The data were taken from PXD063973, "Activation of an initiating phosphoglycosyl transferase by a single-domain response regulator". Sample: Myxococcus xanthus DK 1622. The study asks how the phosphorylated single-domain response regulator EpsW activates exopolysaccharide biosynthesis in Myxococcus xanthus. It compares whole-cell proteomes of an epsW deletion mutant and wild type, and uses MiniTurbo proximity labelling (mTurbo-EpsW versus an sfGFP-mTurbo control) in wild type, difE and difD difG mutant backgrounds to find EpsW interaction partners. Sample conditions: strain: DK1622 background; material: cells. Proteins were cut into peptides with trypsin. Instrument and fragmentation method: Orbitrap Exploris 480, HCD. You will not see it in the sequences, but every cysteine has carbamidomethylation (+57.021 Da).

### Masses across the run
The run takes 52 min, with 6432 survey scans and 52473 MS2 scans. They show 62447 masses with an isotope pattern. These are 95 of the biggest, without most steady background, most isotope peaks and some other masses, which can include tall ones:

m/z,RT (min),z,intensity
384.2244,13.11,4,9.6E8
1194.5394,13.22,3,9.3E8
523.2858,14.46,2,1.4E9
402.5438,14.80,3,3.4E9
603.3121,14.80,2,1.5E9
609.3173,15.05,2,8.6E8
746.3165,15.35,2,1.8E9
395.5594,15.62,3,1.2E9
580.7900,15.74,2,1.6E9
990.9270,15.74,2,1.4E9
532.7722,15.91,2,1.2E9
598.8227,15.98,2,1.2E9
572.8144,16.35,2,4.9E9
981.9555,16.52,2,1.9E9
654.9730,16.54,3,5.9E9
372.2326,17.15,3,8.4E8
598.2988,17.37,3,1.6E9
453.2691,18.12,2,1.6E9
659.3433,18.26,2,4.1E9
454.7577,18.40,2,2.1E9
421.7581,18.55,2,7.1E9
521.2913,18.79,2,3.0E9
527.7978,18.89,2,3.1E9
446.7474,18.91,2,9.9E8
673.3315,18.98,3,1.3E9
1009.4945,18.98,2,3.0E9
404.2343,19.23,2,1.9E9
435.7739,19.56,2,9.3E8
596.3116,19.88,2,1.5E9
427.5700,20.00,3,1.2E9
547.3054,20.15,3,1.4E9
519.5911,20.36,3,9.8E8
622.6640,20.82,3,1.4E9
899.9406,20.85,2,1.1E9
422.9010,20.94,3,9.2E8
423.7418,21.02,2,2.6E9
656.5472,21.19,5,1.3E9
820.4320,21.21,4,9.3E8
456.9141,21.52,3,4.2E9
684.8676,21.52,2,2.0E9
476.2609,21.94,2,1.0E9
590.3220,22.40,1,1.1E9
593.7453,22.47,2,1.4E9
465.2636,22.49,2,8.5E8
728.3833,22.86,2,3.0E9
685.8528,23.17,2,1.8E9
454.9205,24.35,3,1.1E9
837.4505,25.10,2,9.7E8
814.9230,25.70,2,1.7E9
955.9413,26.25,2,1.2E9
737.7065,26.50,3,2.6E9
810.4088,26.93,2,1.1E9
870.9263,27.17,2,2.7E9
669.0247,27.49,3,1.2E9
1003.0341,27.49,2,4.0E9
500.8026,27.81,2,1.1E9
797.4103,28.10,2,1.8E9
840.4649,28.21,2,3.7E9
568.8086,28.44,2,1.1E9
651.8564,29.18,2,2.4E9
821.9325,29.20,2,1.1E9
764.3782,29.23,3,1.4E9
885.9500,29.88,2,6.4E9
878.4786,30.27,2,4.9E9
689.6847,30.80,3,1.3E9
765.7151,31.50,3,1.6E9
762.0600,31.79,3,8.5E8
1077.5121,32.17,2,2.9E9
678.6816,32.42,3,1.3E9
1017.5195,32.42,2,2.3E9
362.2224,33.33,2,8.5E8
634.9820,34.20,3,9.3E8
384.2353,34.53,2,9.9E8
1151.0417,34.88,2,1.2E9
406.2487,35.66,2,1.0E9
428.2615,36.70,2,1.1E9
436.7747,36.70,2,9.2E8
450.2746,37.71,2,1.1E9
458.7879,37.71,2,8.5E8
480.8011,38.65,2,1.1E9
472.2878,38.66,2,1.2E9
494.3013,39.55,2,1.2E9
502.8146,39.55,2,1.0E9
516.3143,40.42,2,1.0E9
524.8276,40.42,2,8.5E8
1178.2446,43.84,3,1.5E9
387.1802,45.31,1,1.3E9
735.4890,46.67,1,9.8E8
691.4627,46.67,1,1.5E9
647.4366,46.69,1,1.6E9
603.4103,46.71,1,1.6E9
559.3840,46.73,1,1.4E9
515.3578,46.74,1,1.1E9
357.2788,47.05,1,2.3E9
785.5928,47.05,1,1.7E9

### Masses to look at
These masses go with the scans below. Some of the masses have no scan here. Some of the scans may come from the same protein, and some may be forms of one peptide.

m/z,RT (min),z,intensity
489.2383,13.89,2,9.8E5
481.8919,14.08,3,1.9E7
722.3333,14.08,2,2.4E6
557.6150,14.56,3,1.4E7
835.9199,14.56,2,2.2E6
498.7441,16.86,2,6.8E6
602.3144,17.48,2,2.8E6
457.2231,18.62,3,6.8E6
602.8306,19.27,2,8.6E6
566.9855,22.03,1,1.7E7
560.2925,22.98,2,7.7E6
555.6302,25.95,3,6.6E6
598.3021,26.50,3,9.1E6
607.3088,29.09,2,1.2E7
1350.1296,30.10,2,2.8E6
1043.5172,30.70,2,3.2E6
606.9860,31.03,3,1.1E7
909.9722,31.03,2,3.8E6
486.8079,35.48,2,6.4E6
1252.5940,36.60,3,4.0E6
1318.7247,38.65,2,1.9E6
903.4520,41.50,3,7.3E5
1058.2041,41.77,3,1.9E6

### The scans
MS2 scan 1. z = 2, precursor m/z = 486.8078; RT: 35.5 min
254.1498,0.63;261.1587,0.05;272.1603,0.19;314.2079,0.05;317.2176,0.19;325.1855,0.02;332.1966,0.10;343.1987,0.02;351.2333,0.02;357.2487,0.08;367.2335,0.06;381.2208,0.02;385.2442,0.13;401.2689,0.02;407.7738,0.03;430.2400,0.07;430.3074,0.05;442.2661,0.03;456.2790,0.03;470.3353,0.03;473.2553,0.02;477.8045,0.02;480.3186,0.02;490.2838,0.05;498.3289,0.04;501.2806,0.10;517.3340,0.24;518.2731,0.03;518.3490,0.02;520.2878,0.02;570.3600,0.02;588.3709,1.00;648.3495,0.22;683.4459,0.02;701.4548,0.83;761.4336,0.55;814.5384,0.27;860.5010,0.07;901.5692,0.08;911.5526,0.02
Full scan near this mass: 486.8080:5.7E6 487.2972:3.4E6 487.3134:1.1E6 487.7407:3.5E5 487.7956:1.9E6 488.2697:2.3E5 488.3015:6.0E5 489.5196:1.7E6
Assigned peaks: 317.2176 = y3 +LGK, 517.3340 = y5 +SL, 588.3709 = y6 +A, 701.4548 = y7 +L, 351.2333 = y7++, 814.5384 = y8 +L, 407.7738 = y8++, 901.5692 = y9 +S, 272.1603 = b3 +ASL, 385.2442 = b4 +L, 456.2790 = b5 +A, 570.3600 = y6-H2O, 683.4459 = y7-H2O, 254.1498 = b3-H2O, 367.2335 = b4-H2O, 357.2487 = a4, 477.8045 = precursor-H2O++, 314.2079 = internal SLL
Shortlist:
#1 ASLLASLLGK (0.99)
From: PmbA/tldD protein (MXAN_2518, Q1D9D6)

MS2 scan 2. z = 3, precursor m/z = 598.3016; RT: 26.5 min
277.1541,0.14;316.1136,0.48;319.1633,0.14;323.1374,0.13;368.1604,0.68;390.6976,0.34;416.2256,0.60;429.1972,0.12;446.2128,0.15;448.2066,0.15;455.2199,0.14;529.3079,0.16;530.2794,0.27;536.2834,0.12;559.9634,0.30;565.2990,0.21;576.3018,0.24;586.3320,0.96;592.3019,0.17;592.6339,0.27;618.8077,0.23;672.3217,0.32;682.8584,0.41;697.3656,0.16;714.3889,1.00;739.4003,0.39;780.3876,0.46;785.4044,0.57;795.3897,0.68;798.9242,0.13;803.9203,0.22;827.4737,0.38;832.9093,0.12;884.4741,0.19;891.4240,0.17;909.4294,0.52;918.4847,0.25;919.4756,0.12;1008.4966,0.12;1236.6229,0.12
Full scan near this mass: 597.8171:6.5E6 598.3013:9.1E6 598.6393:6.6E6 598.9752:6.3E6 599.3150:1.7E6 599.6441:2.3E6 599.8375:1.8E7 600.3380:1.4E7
Assigned peaks: 319.1633 = y3 +DGK, 448.2066 = y4 +E, 576.3018 = y5 +K, 780.3876 = y7 +GF, 390.6976 = y7++, 909.4294 = y8 +E, 455.2199 = y8++, 1008.4966 = y9 +V, 1236.6229 = y11 +DL, 618.8077 = y11++, 682.8584 = y12++ +K, 739.4003 = y13++ +L, 803.9203 = y14++ +E, 536.2834 = y14+++, 559.9634 = y15+++ +A, 316.1136 = b3 +DAE, 429.1972 = b4 +L, 672.3217 = b6 +KD, 785.4044 = b7 +L, 884.4741 = b8 +V, 795.3897 = b14++, 891.4240 = y8-H2O, 446.2128 = y8-H2O++, 592.3019 = precursor-H2O+++, 592.6339 = precursor-NH3+++
Shortlist:
#1 DAELKDLVEGFKEDGK (0.99)
From: Uncharacterized protein (MXAN_0454, Q1DF49)

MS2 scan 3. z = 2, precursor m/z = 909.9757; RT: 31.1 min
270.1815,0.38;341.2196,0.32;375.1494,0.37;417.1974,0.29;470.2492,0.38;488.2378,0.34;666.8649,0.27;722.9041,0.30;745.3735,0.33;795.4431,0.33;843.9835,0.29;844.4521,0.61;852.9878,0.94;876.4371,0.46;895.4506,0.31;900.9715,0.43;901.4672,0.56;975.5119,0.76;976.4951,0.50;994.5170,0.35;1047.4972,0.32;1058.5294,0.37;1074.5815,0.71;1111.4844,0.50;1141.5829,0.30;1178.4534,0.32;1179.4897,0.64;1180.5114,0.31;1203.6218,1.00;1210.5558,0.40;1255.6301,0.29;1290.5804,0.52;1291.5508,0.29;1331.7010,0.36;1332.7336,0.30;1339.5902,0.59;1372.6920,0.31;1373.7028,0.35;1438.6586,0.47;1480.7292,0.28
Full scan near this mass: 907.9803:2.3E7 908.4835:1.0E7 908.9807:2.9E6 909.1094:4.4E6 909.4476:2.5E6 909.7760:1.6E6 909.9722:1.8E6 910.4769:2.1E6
Assigned peaks: 876.4371 = y8, 975.5119 = y9 +V, 1074.5815 = y10 +V, 1203.6218 = y11 +E, 1331.7010 = y12 +K, 722.9041 = y13++ +L, 375.1494 = b4, 488.2378 = b5 +L, 745.3735 = b7 +KE, 844.4521 = b8 +V, 1255.6301 = b12-NH3, 900.9715 = precursor-H2O++, 901.4672 = precursor-NH3++, 417.1974 = internal TSDL
Shortlist:
#1 ATSDLKEVVETVVSEGR (0.90)
From: Uncharacterized protein (MXAN_0454, Q1DF49)

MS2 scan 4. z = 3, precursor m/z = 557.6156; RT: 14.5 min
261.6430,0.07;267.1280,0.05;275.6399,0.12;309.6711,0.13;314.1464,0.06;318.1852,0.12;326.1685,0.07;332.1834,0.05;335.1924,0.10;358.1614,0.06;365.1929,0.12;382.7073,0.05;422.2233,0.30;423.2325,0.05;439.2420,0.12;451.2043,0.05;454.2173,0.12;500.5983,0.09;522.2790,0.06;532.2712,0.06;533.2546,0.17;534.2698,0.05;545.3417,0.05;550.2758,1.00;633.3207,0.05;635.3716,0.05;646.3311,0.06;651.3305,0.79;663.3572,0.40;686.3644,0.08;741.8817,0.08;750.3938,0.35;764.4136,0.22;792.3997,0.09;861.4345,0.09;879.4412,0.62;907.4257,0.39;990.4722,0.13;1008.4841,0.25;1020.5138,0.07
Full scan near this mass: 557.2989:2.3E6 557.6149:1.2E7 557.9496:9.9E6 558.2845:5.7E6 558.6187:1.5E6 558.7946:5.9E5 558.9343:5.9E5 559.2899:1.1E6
Assigned peaks: 335.1924 = y3 +TSK, 422.2233 = y4 +S, 651.3305 = y6 +TQ, 326.1685 = y6++, 764.4136 = y7 +L, 382.7073 = y7++, 879.4412 = y8 +D, 1008.4841 = y9 +E, 365.1929 = b3 +VHQ, 550.2758 = b5 +GQ, 275.6399 = b5++, 663.3572 = b6 +I, 332.1834 = b6++, 792.3997 = b7 +E, 907.4257 = b8 +D, 454.2173 = b8++, 1020.5138 = b9 +L, 633.3207 = y6-H2O, 861.4345 = y8-H2O, 990.4722 = y9-H2O, 267.1280 = b5-NH3++, 646.3311 = b6-NH3, 522.2790 = a5, 314.1464 = internal QGQ, 358.1614 = internal IED, 451.2043 = internal HQGQ
Shortlist:
#1 VHQGQIEDLTQSTSK (0.99)
From: PmbA/tldD protein (MXAN_2518, Q1D9D6)

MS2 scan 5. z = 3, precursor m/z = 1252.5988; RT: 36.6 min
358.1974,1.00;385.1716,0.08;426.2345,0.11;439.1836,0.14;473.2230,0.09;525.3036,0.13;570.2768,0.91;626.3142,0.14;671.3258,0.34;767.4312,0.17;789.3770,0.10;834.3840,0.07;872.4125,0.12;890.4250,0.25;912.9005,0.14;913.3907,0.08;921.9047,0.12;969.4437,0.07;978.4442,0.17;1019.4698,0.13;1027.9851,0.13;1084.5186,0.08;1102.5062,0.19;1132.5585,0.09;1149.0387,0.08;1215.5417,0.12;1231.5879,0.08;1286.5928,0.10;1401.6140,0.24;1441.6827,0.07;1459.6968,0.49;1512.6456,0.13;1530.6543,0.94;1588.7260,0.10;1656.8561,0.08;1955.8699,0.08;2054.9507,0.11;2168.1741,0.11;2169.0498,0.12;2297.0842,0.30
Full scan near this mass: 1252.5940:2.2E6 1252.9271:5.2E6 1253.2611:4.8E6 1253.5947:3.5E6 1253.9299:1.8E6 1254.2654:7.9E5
Assigned peaks: 358.1974 = y3 +PEL, 473.2230 = y4 +D, 570.2768 = y5 +P, 671.3258 = y6 +T, 834.3840 = y7 +Y, 1459.6968 = y13, 1588.7260 = y14 +E, 1215.5417 = b11, 1286.5928 = b12 +A, 1401.6140 = b13 +D, 1530.6543 = b14 +E, 921.9047 = b18++, 1955.8699 = b19 +L, 978.4442 = b19++, 2054.9507 = b20 +V, 1027.9851 = b20++, 1084.5186 = b21++ +L, 2297.0842 = b22 +E, 1149.0387 = b22++, 1441.6827 = y13-H2O, 1512.6456 = b14-H2O, 912.9005 = b18-H2O++, 913.3907 = b18-NH3++, 969.4437 = b19-H2O++, 1019.4698 = b20-NH3++, 385.1716 = internal EPGT, 426.2345 = internal PGTGL, 439.1836 = internal PDPE, 525.3036 = internal PGTGLV, 626.3142 = internal PTGELQ
Shortlist:
#1 ESVLEVGRDDDADEPGTGLVLEPTGELQYTPDPEL (0.90)
From: Uncharacterized protein (MXAN_0454, Q1DF49)

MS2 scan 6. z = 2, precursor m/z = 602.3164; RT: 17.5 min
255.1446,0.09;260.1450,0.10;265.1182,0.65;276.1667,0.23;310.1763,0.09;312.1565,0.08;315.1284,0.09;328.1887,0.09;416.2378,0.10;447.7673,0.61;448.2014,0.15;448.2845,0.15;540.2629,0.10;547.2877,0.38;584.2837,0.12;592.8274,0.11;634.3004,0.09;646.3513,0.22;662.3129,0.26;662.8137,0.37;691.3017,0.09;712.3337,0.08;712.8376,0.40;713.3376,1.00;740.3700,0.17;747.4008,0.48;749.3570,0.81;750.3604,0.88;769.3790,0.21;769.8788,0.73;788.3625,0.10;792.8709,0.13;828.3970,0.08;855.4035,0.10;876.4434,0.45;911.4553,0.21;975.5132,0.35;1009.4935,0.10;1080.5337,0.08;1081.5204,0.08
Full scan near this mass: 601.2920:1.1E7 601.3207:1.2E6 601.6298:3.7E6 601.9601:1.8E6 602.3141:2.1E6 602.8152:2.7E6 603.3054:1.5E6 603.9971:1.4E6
Assigned peaks: 547.2877 = y5, 646.3513 = y6 +V, 747.4008 = y7 +T, 876.4434 = y8 +E, 975.5132 = y9 +V, 328.1887 = b3 +EVV, 310.1763 = b3-H2O, 540.2629 = b5-H2O
Shortlist:
#1 EVVETVVSEGR (0.99)
From: Uncharacterized protein (MXAN_0454, Q1DF49)

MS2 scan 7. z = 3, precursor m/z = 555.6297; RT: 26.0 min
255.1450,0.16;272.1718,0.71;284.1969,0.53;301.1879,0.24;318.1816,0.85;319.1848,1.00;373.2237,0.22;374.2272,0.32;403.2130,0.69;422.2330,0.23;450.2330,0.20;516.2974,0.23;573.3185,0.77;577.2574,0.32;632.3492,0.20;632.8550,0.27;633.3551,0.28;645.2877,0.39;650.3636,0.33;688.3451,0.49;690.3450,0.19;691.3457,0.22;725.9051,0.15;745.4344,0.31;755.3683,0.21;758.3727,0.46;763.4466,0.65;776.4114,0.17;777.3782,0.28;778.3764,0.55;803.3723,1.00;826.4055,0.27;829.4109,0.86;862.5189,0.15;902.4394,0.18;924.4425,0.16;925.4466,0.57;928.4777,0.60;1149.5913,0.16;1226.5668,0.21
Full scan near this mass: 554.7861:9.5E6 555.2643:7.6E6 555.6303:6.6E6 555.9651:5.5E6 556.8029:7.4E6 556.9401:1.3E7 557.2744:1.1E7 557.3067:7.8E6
Assigned peaks: 272.1718 = y2 +PR, 403.2130 = y3 +M, 516.2974 = y4 +L, 573.3185 = y5 +G, 688.3451 = y6 +D, 803.3723 = y7 +D, 902.4394 = y8 +V, 650.3636 = b7, 763.4466 = b8 +L, 862.5189 = b9 +V, 1149.5913 = b12 +DDG, 255.1450 = y2-NH3, 632.3492 = b7-H2O, 745.4344 = b8-H2O, 373.2237 = b8-H2O++
Shortlist:
#1 LAGAHVTLVDDGLMPR (0.99)
From: PmbA/tldD protein (MXAN_2518, Q1D9D6)
Another precursor seems to contribute: ALFSLTDEGR, charge 2, m/z 554.79; its peaks: 577.2574 = y5, 690.3450 = y6, 777.3782 = y7, 924.4425 = y8

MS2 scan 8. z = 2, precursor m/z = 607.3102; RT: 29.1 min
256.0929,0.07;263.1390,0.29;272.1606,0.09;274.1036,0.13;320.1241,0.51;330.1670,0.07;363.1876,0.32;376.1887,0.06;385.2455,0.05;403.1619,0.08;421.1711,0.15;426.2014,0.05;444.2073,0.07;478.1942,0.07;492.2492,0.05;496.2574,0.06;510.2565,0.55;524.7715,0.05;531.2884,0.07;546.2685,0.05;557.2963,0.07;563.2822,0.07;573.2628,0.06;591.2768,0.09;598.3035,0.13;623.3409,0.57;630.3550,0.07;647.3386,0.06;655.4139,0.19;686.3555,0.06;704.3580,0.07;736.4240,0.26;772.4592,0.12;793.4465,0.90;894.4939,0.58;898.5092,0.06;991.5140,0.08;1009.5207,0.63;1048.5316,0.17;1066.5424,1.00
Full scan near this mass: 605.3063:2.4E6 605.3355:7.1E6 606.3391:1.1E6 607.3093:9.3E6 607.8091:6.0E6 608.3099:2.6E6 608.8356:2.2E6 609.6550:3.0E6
Assigned peaks: 363.1876 = y3 +DTK, 510.2565 = y4 +F, 623.3409 = y5 +L, 736.4240 = y6 +L, 793.4465 = y7 +G, 894.4939 = y8 +T, 1009.5207 = y9 +D, 1066.5424 = y10 +G, 320.1241 = b3 +FGD, 421.1711 = b4 +T, 478.1942 = b5 +G, 591.2768 = b6 +L, 704.3580 = b7 +L, 492.2492 = y4-H2O, 991.5140 = y9-H2O, 496.2574 = y9-H2O++, 1048.5316 = y10-H2O, 524.7715 = y10-H2O++, 403.1619 = b4-H2O, 573.2628 = b6-H2O, 686.3555 = b7-H2O, 563.2822 = a6, 598.3035 = precursor-H2O++, 256.0929 = internal GDT-H2O, 272.1606 = internal TGL, 274.1036 = internal GDT, 376.1887 = internal LFD, 385.2455 = internal TGLL
Shortlist:
#1 FGDTGLLFDTK (0.99)
From: PmbA/tldD protein (MXAN_2518, Q1D9D6)

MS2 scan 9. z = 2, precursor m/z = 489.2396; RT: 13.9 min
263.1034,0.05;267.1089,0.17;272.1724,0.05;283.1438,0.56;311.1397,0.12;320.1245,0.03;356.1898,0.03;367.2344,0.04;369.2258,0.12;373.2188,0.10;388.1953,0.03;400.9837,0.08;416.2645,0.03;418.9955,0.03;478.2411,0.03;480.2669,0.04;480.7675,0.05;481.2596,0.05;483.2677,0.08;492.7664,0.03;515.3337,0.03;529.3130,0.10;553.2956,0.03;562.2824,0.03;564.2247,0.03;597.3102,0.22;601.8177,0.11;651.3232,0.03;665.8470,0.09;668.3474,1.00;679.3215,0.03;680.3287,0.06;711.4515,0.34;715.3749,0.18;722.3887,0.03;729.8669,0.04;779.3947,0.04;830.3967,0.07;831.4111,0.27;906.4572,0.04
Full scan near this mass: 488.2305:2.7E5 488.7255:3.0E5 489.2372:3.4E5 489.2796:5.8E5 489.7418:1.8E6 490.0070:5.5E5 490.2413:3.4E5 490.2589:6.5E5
Assigned peaks: 373.2188 = y3 +PTR, 529.3130 = y5 +GV, 715.3749 = y7 +GE, 830.3967 = y8 +D, 263.1034 = b2 +FD, 320.1245 = b3 +G, 356.1898 = y3-NH3
Shortlist:
#1 FDGEGVPTR (0.80)
From: PmbA/tldD protein (MXAN_2518, Q1D9D6), if the peptide is right

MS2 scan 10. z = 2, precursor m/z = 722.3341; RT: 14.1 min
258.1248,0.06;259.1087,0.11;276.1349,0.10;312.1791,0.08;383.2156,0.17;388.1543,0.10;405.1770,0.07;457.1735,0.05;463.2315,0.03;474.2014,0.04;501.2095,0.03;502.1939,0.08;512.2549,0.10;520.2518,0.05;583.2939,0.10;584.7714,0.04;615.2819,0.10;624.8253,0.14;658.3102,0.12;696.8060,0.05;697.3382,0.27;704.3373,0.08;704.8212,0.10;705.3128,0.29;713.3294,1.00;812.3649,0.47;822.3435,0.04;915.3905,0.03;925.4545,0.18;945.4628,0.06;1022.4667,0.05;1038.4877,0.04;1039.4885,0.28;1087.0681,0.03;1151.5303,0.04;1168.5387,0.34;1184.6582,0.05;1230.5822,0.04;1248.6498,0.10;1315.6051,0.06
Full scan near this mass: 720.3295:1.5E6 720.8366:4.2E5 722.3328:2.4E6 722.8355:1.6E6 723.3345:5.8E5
Assigned peaks: 312.1791 = y2 +HR, 383.2156 = y3 +A, 512.2549 = y4 +E, 583.2939 = y5 +A, 697.3382 = y6 +N, 812.3649 = y7 +D, 925.4545 = y8 +L, 463.2315 = y8++, 1039.4885 = y9 +N, 520.2518 = y9++, 1168.5387 = y10 +E, 584.7714 = y10++, 1315.6051 = y11 +F, 658.3102 = y11++, 276.1349 = b2 +QF, 405.1770 = b3 +E, 1022.4667 = y9-NH3, 258.1248 = b2-H2O, 259.1087 = b2-NH3, 388.1543 = b3-NH3, 501.2095 = b4-H2O, 502.1939 = b4-NH3, 615.2819 = b5-NH3, 915.3905 = b8-NH3, 713.3294 = precursor-H2O++
Shortlist:
#1 QFENLDNAEAHR (0.99)
From: Cysteine synthase (MXAN_0992, Q1DDM0)

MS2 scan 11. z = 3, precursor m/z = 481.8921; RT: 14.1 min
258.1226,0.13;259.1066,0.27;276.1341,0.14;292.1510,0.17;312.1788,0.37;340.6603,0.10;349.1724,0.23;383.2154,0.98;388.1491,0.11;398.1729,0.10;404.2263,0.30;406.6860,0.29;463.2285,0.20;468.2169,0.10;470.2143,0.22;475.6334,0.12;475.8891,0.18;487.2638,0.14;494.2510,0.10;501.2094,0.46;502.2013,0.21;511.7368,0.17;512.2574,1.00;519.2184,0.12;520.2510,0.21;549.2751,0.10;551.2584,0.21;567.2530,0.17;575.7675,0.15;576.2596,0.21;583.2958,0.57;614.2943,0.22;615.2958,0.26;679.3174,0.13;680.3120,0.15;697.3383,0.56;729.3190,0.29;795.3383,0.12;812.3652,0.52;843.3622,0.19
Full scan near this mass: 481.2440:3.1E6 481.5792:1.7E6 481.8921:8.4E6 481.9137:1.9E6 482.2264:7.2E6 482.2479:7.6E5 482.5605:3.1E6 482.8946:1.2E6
The same neutral mass as scan 10, in a different charge state and at about the same time. The peaks in common include scan 10's y2, y3, y4, y5, y6, y7, y8++ and y9++.
Assigned peaks: 312.1788 = y2 +HR, 383.2154 = y3 +A, 512.2574 = y4 +E, 583.2958 = y5 +A, 292.1510 = y5++, 697.3383 = y6 +N, 349.1724 = y6++, 812.3652 = y7 +D, 406.6860 = y7++, 463.2285 = y8++ +L, 520.2510 = y9++ +N, 276.1341 = b2 +QF, 519.2184 = b4 +EN, 494.2510 = y4-H2O, 680.3120 = y6-NH3, 340.6603 = y6-NH3++, 795.3383 = y7-NH3, 398.1729 = y7-NH3++, 511.7368 = y9-NH3++, 575.7675 = y10-H2O++, 576.2596 = y10-NH3++, 258.1226 = b2-H2O, 259.1066 = b2-NH3, 388.1491 = b3-NH3, 501.2094 = b4-H2O, 614.2943 = b5-H2O, 729.3190 = b6-H2O, 843.3622 = b7-H2O, 475.8891 = precursor-H2O+++
Shortlist:
#1 QFENLDNAEAHR (0.99)
From: Cysteine synthase (MXAN_0992, Q1DDM0)
Another precursor seems to contribute: GHPIGSLTQM(+15.99)GTAR, charge 3, m/z 481.25; its peaks: 404.2263 = y4, 549.2751 = b6, 551.2584 = y5, 679.3174 = y6

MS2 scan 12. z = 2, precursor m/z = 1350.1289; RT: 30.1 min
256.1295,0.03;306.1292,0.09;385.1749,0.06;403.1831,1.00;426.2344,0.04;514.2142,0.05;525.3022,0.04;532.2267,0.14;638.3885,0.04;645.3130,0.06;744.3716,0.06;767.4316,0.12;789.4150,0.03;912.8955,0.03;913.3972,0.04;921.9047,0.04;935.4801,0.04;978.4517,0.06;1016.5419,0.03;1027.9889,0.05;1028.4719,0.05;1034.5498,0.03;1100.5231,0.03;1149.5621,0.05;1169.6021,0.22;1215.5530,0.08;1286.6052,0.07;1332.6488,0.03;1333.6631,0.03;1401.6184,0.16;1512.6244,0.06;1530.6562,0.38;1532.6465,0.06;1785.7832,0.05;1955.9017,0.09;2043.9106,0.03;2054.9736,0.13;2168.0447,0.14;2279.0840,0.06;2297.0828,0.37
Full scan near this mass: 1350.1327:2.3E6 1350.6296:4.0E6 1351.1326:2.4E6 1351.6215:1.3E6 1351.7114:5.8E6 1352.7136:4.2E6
Compared with scan 5, the neutral mass is about 1056.53 Da lighter. The peaks in common include that scan's b13, b14, b18++, b19, b19++, b20, b20++ and b22.
Assigned peaks: 306.1292 = y3 +TGE, 403.1831 = y4 +P, 532.2267 = y5 +E, 645.3130 = y6 +L, 744.3716 = y7 +V, 1169.6021 = y12, 1100.5231 = b10, 1215.5530 = b11 +D, 1286.6052 = b12 +A, 1401.6184 = b13 +D, 1530.6562 = b14 +E, 1785.7832 = b17 +PGT, 921.9047 = b18++ +G, 1955.9017 = b19 +L, 978.4517 = b19++, 2054.9736 = b20 +V, 1027.9889 = b20++, 2168.0447 = b21 +L, 2297.0828 = b22 +E, 385.1749 = y4-H2O, 514.2142 = y5-H2O, 1512.6244 = b14-H2O, 912.8955 = b18-H2O++, 913.3972 = b18-NH3++, 2279.0840 = b22-H2O, 256.1295 = internal PGT, 426.2344 = internal PGTGL, 525.3022 = internal PGTGLV
Shortlist:
#1 ESVLEVGRDDDADEPGTGLVLEPTGE (0.90)
From: Uncharacterized protein (MXAN_0454, Q1DF49)

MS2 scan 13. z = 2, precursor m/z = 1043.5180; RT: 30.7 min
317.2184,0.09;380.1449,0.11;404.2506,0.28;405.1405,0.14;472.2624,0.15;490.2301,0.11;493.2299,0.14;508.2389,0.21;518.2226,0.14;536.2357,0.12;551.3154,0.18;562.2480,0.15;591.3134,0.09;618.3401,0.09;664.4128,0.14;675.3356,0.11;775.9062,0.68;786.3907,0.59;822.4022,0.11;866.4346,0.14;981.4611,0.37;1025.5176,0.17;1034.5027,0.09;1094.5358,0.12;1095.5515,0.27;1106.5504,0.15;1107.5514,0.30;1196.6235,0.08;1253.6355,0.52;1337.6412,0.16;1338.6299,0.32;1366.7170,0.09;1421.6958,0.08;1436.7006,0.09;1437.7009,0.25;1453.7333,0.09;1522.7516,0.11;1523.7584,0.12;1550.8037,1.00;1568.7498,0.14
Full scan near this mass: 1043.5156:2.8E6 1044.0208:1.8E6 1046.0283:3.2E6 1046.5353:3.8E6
Assigned peaks: 618.3401 = y6, 1095.5515 = y10, 1196.6235 = y11 +T, 1253.6355 = y12 +G, 1366.7170 = y13 +I, 1453.7333 = y14 +S, 1550.8037 = y15 +P, 775.9062 = y15++, 536.2357 = b5, 405.1405 = b4-H2O, 518.2226 = b5-H2O, 508.2389 = a5, 1034.5027 = precursor-H2O++
Shortlist:
#1 SYN(+0.98)GLPSIGTSNLYLEAGTK (0.85)
From: PmbA/tldD protein (MXAN_2518, Q1D9D6)

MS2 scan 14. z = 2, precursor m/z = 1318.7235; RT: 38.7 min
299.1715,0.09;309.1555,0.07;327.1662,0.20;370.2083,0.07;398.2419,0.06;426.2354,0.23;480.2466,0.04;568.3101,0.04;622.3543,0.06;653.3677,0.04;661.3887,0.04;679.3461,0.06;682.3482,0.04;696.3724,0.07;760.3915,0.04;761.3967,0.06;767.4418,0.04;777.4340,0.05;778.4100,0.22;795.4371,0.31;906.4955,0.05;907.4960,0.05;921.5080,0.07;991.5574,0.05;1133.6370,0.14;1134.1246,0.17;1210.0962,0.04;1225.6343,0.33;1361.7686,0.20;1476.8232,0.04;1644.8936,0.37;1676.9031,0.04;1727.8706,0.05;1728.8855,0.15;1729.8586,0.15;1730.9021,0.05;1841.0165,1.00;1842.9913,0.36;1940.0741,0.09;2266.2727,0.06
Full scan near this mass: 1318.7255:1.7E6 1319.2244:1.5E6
Assigned peaks: -
Shortlist: unknown

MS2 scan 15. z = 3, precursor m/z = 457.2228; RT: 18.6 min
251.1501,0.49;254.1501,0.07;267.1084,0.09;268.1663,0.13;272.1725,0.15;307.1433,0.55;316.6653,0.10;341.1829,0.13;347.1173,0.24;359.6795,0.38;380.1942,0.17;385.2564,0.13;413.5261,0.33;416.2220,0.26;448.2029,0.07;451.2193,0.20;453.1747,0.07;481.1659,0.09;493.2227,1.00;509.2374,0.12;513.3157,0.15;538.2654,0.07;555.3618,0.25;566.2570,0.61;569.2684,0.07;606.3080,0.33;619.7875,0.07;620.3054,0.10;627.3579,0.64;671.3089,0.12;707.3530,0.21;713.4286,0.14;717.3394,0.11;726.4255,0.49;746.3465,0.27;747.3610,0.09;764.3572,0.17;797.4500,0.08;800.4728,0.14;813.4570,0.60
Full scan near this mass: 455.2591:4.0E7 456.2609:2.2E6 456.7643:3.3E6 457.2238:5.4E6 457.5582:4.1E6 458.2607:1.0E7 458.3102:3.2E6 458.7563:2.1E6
Assigned peaks: 307.1433 = y2 +CK, 493.2227 = y3 +W, 606.3080 = y4 +I, 707.3530 = y5 +T, 251.1501 = b2 +LH, 380.1942 = b3 +E, 509.2374 = b4 +E, 566.2570 = b5 +G, 764.3572 = b7 +PT, 619.7875 = y10-H2O++, 746.3465 = b7-H2O, 538.2654 = a5, 451.2193 = precursor-H2O+++, 267.1084 = internal HE, 347.1173 = internal WC, 453.1747 = internal HEEG
Shortlist:
#1 LHEEGPTIWCK (0.99)
From: Cysteine synthase (MXAN_0992, Q1DDM0)

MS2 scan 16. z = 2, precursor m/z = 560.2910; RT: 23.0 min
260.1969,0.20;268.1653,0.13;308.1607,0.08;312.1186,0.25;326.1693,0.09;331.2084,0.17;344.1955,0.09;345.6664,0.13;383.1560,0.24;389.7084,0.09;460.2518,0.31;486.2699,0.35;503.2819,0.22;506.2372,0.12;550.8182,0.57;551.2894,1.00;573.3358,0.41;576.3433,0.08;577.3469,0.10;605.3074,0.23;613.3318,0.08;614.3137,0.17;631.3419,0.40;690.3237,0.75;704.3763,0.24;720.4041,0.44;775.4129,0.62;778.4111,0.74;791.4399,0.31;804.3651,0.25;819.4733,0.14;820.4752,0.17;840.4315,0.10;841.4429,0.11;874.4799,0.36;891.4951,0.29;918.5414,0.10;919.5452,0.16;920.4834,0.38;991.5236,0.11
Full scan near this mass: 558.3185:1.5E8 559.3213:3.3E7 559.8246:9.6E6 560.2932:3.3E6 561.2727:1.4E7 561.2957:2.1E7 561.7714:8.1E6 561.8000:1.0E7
Assigned peaks: 331.2084 = y3 +VGR, 460.2518 = y4 +E, 573.3358 = y5 +L, 720.4041 = y6 +F, 791.4399 = y7 +A, 920.4834 = y8 +E, 991.5236 = y9 +A, 312.1186 = b3-NH3, 383.1560 = b4-NH3, 551.2894 = precursor-H2O++
Shortlist:
#1 QAEAFLEVGR (0.99)
From: PmbA/tldD protein (MXAN_2518, Q1D9D6)

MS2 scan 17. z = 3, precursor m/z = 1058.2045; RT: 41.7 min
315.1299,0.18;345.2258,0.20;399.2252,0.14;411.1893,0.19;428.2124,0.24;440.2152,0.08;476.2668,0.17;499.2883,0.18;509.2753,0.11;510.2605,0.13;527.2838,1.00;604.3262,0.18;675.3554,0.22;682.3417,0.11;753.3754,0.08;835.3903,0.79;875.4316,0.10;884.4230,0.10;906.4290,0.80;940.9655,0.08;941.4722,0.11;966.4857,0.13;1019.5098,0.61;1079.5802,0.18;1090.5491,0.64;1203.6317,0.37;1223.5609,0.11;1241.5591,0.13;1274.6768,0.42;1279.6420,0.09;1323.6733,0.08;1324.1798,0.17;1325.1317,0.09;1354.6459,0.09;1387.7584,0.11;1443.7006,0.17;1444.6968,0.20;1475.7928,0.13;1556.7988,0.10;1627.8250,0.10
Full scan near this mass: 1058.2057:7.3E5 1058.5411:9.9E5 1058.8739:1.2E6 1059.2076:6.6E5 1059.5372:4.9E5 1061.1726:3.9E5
Assigned peaks: 345.2258 = y3 +GLR, 476.2668 = y4 +M, 604.3262 = y5 +Q, 675.3554 = y6 +A, 835.3903 = y7 +C, 906.4290 = y8 +A, 1019.5098 = y9 +L, 510.2605 = y9++, 1090.5491 = y10 +A, 1203.6317 = y11 +L, 1274.6768 = y12 +A, 1387.7584 = y13 +I, 1323.6733 = y27++, 315.1299 = b3 +QGE, 428.2124 = b4 +L, 527.2838 = b5 +V, 966.4857 = b10, 1079.5802 = b11 +I, 1279.6420 = b13 +EA, 411.1893 = b4-NH3, 509.2753 = b5-H2O, 499.2883 = a5, 399.2252 = internal GELV, 440.2152 = internal PGGEV, 1324.1798 = y27++ iso1
Shortlist:
#1 QGELVPGGEVIEASSGSTSIALALACAQMGLR (0.99)
From: Cysteine synthase (MXAN_0992, Q1DDM0)

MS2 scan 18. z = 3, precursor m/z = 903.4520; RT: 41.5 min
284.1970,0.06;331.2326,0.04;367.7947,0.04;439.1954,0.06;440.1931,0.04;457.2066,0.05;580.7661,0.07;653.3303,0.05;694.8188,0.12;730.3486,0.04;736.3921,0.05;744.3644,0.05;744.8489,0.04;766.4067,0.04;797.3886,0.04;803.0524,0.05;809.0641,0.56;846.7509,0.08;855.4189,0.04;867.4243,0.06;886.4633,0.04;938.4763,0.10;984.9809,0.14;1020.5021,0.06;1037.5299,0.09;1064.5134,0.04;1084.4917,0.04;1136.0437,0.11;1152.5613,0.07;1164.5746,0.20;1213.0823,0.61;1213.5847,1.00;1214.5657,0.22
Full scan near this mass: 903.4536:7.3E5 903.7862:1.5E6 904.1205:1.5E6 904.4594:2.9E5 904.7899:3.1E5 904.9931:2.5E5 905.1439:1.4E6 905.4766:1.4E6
Assigned peaks: -
Shortlist: no peptide assigned

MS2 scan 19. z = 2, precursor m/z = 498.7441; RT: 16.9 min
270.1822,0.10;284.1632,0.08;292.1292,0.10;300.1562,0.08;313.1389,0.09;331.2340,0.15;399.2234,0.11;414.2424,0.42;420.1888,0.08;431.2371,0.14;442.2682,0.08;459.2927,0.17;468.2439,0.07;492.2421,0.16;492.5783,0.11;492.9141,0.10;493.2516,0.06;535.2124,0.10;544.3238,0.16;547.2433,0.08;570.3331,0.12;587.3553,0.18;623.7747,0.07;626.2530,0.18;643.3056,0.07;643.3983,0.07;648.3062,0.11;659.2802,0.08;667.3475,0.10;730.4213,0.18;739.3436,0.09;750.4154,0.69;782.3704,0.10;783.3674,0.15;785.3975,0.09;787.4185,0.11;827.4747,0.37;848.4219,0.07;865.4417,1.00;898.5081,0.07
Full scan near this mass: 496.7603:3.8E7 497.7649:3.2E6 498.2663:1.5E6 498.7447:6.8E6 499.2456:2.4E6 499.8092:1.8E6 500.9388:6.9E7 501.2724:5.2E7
Assigned peaks: 331.2340 = y3 +LAK, 459.2927 = y4 +Q, 587.3553 = y5 +Q, 750.4154 = y6 +Y, 865.4417 = y7 +D, 442.2682 = y4-NH3, 848.4219 = y7-NH3, 420.1888 = internal YQQ, 535.2124 = internal DYQQ
Shortlist:
#1 MDYQQLAK (0.99)
From: PmbA/tldD protein (MXAN_2518, Q1D9D6)

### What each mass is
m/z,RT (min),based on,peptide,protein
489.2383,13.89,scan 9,FDGEGVPTR (uncertain),"PmbA/tldD protein (Q1D9D6), if the peptide is right"
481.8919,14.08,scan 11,QFENLDNAEAHR,Cysteine synthase (Q1DDM0)
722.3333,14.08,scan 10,QFENLDNAEAHR,Cysteine synthase (Q1DDM0)
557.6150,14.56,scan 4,VHQGQIEDLTQSTSK,PmbA/tldD protein (Q1D9D6)
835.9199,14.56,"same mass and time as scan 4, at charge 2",VHQGQIEDLTQSTSK,PmbA/tldD protein (Q1D9D6)
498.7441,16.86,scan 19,MDYQQLAK,PmbA/tldD protein (Q1D9D6)
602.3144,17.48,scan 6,EVVETVVSEGR,Uncharacterized protein (Q1DF49)
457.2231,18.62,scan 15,LHEEGPTIWCK,Cysteine synthase (Q1DDM0)
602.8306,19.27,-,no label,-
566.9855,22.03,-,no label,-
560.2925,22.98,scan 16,QAEAFLEVGR,PmbA/tldD protein (Q1D9D6)
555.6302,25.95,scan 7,LAGAHVTLVDDGLMPR,PmbA/tldD protein (Q1D9D6)
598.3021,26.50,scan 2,DAELKDLVEGFKEDGK,Uncharacterized protein (Q1DF49)
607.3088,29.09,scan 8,FGDTGLLFDTK,PmbA/tldD protein (Q1D9D6)
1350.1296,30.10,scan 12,ESVLEVGRDDDADEPGTGLVLEPTGE,Uncharacterized protein (Q1DF49)
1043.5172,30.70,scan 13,SYN(+0.98)GLPSIGTSNLYLEAGTK,PmbA/tldD protein (Q1D9D6)
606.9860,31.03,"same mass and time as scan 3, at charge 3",ATSDLKEVVETVVSEGR,Uncharacterized protein (Q1DF49)
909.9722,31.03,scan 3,ATSDLKEVVETVVSEGR,Uncharacterized protein (Q1DF49)
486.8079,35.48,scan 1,ASLLASLLGK,PmbA/tldD protein (Q1D9D6)
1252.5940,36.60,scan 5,ESVLEVGRDDDADEPGTGLVLEPTGELQYTPDPEL,Uncharacterized protein (Q1DF49)
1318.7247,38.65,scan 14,no label,-
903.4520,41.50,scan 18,no label,-
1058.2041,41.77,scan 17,QGELVPGGEVIEASSGSTSIALALACAQMGLR,Cysteine synthase (Q1DDM0)

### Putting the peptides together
- Scans 1, 4, 7, 8, 13, 16 and 19: 7 peptides of PmbA/tldD protein (MXAN_2518, Q1D9D6). These scans cover residues 1-8, 21-30, 36-50, 106-116, 261-270, 272-287 and 336-355 of its 448 residues. Scan 9 may belong here too.
- Scans 2, 3, 5, 6 and 12: 5 peptides of Uncharacterized protein (MXAN_0454, Q1DF49). These scans cover residues 74-89, 96-112 and 130-164 of its 164 residues.
- Scans 10, 11, 15 and 17: 3 peptides of Cysteine synthase (MXAN_0992, Q1DDM0). These scans cover residues 28-38, 63-94 and 148-159 of its 321 residues.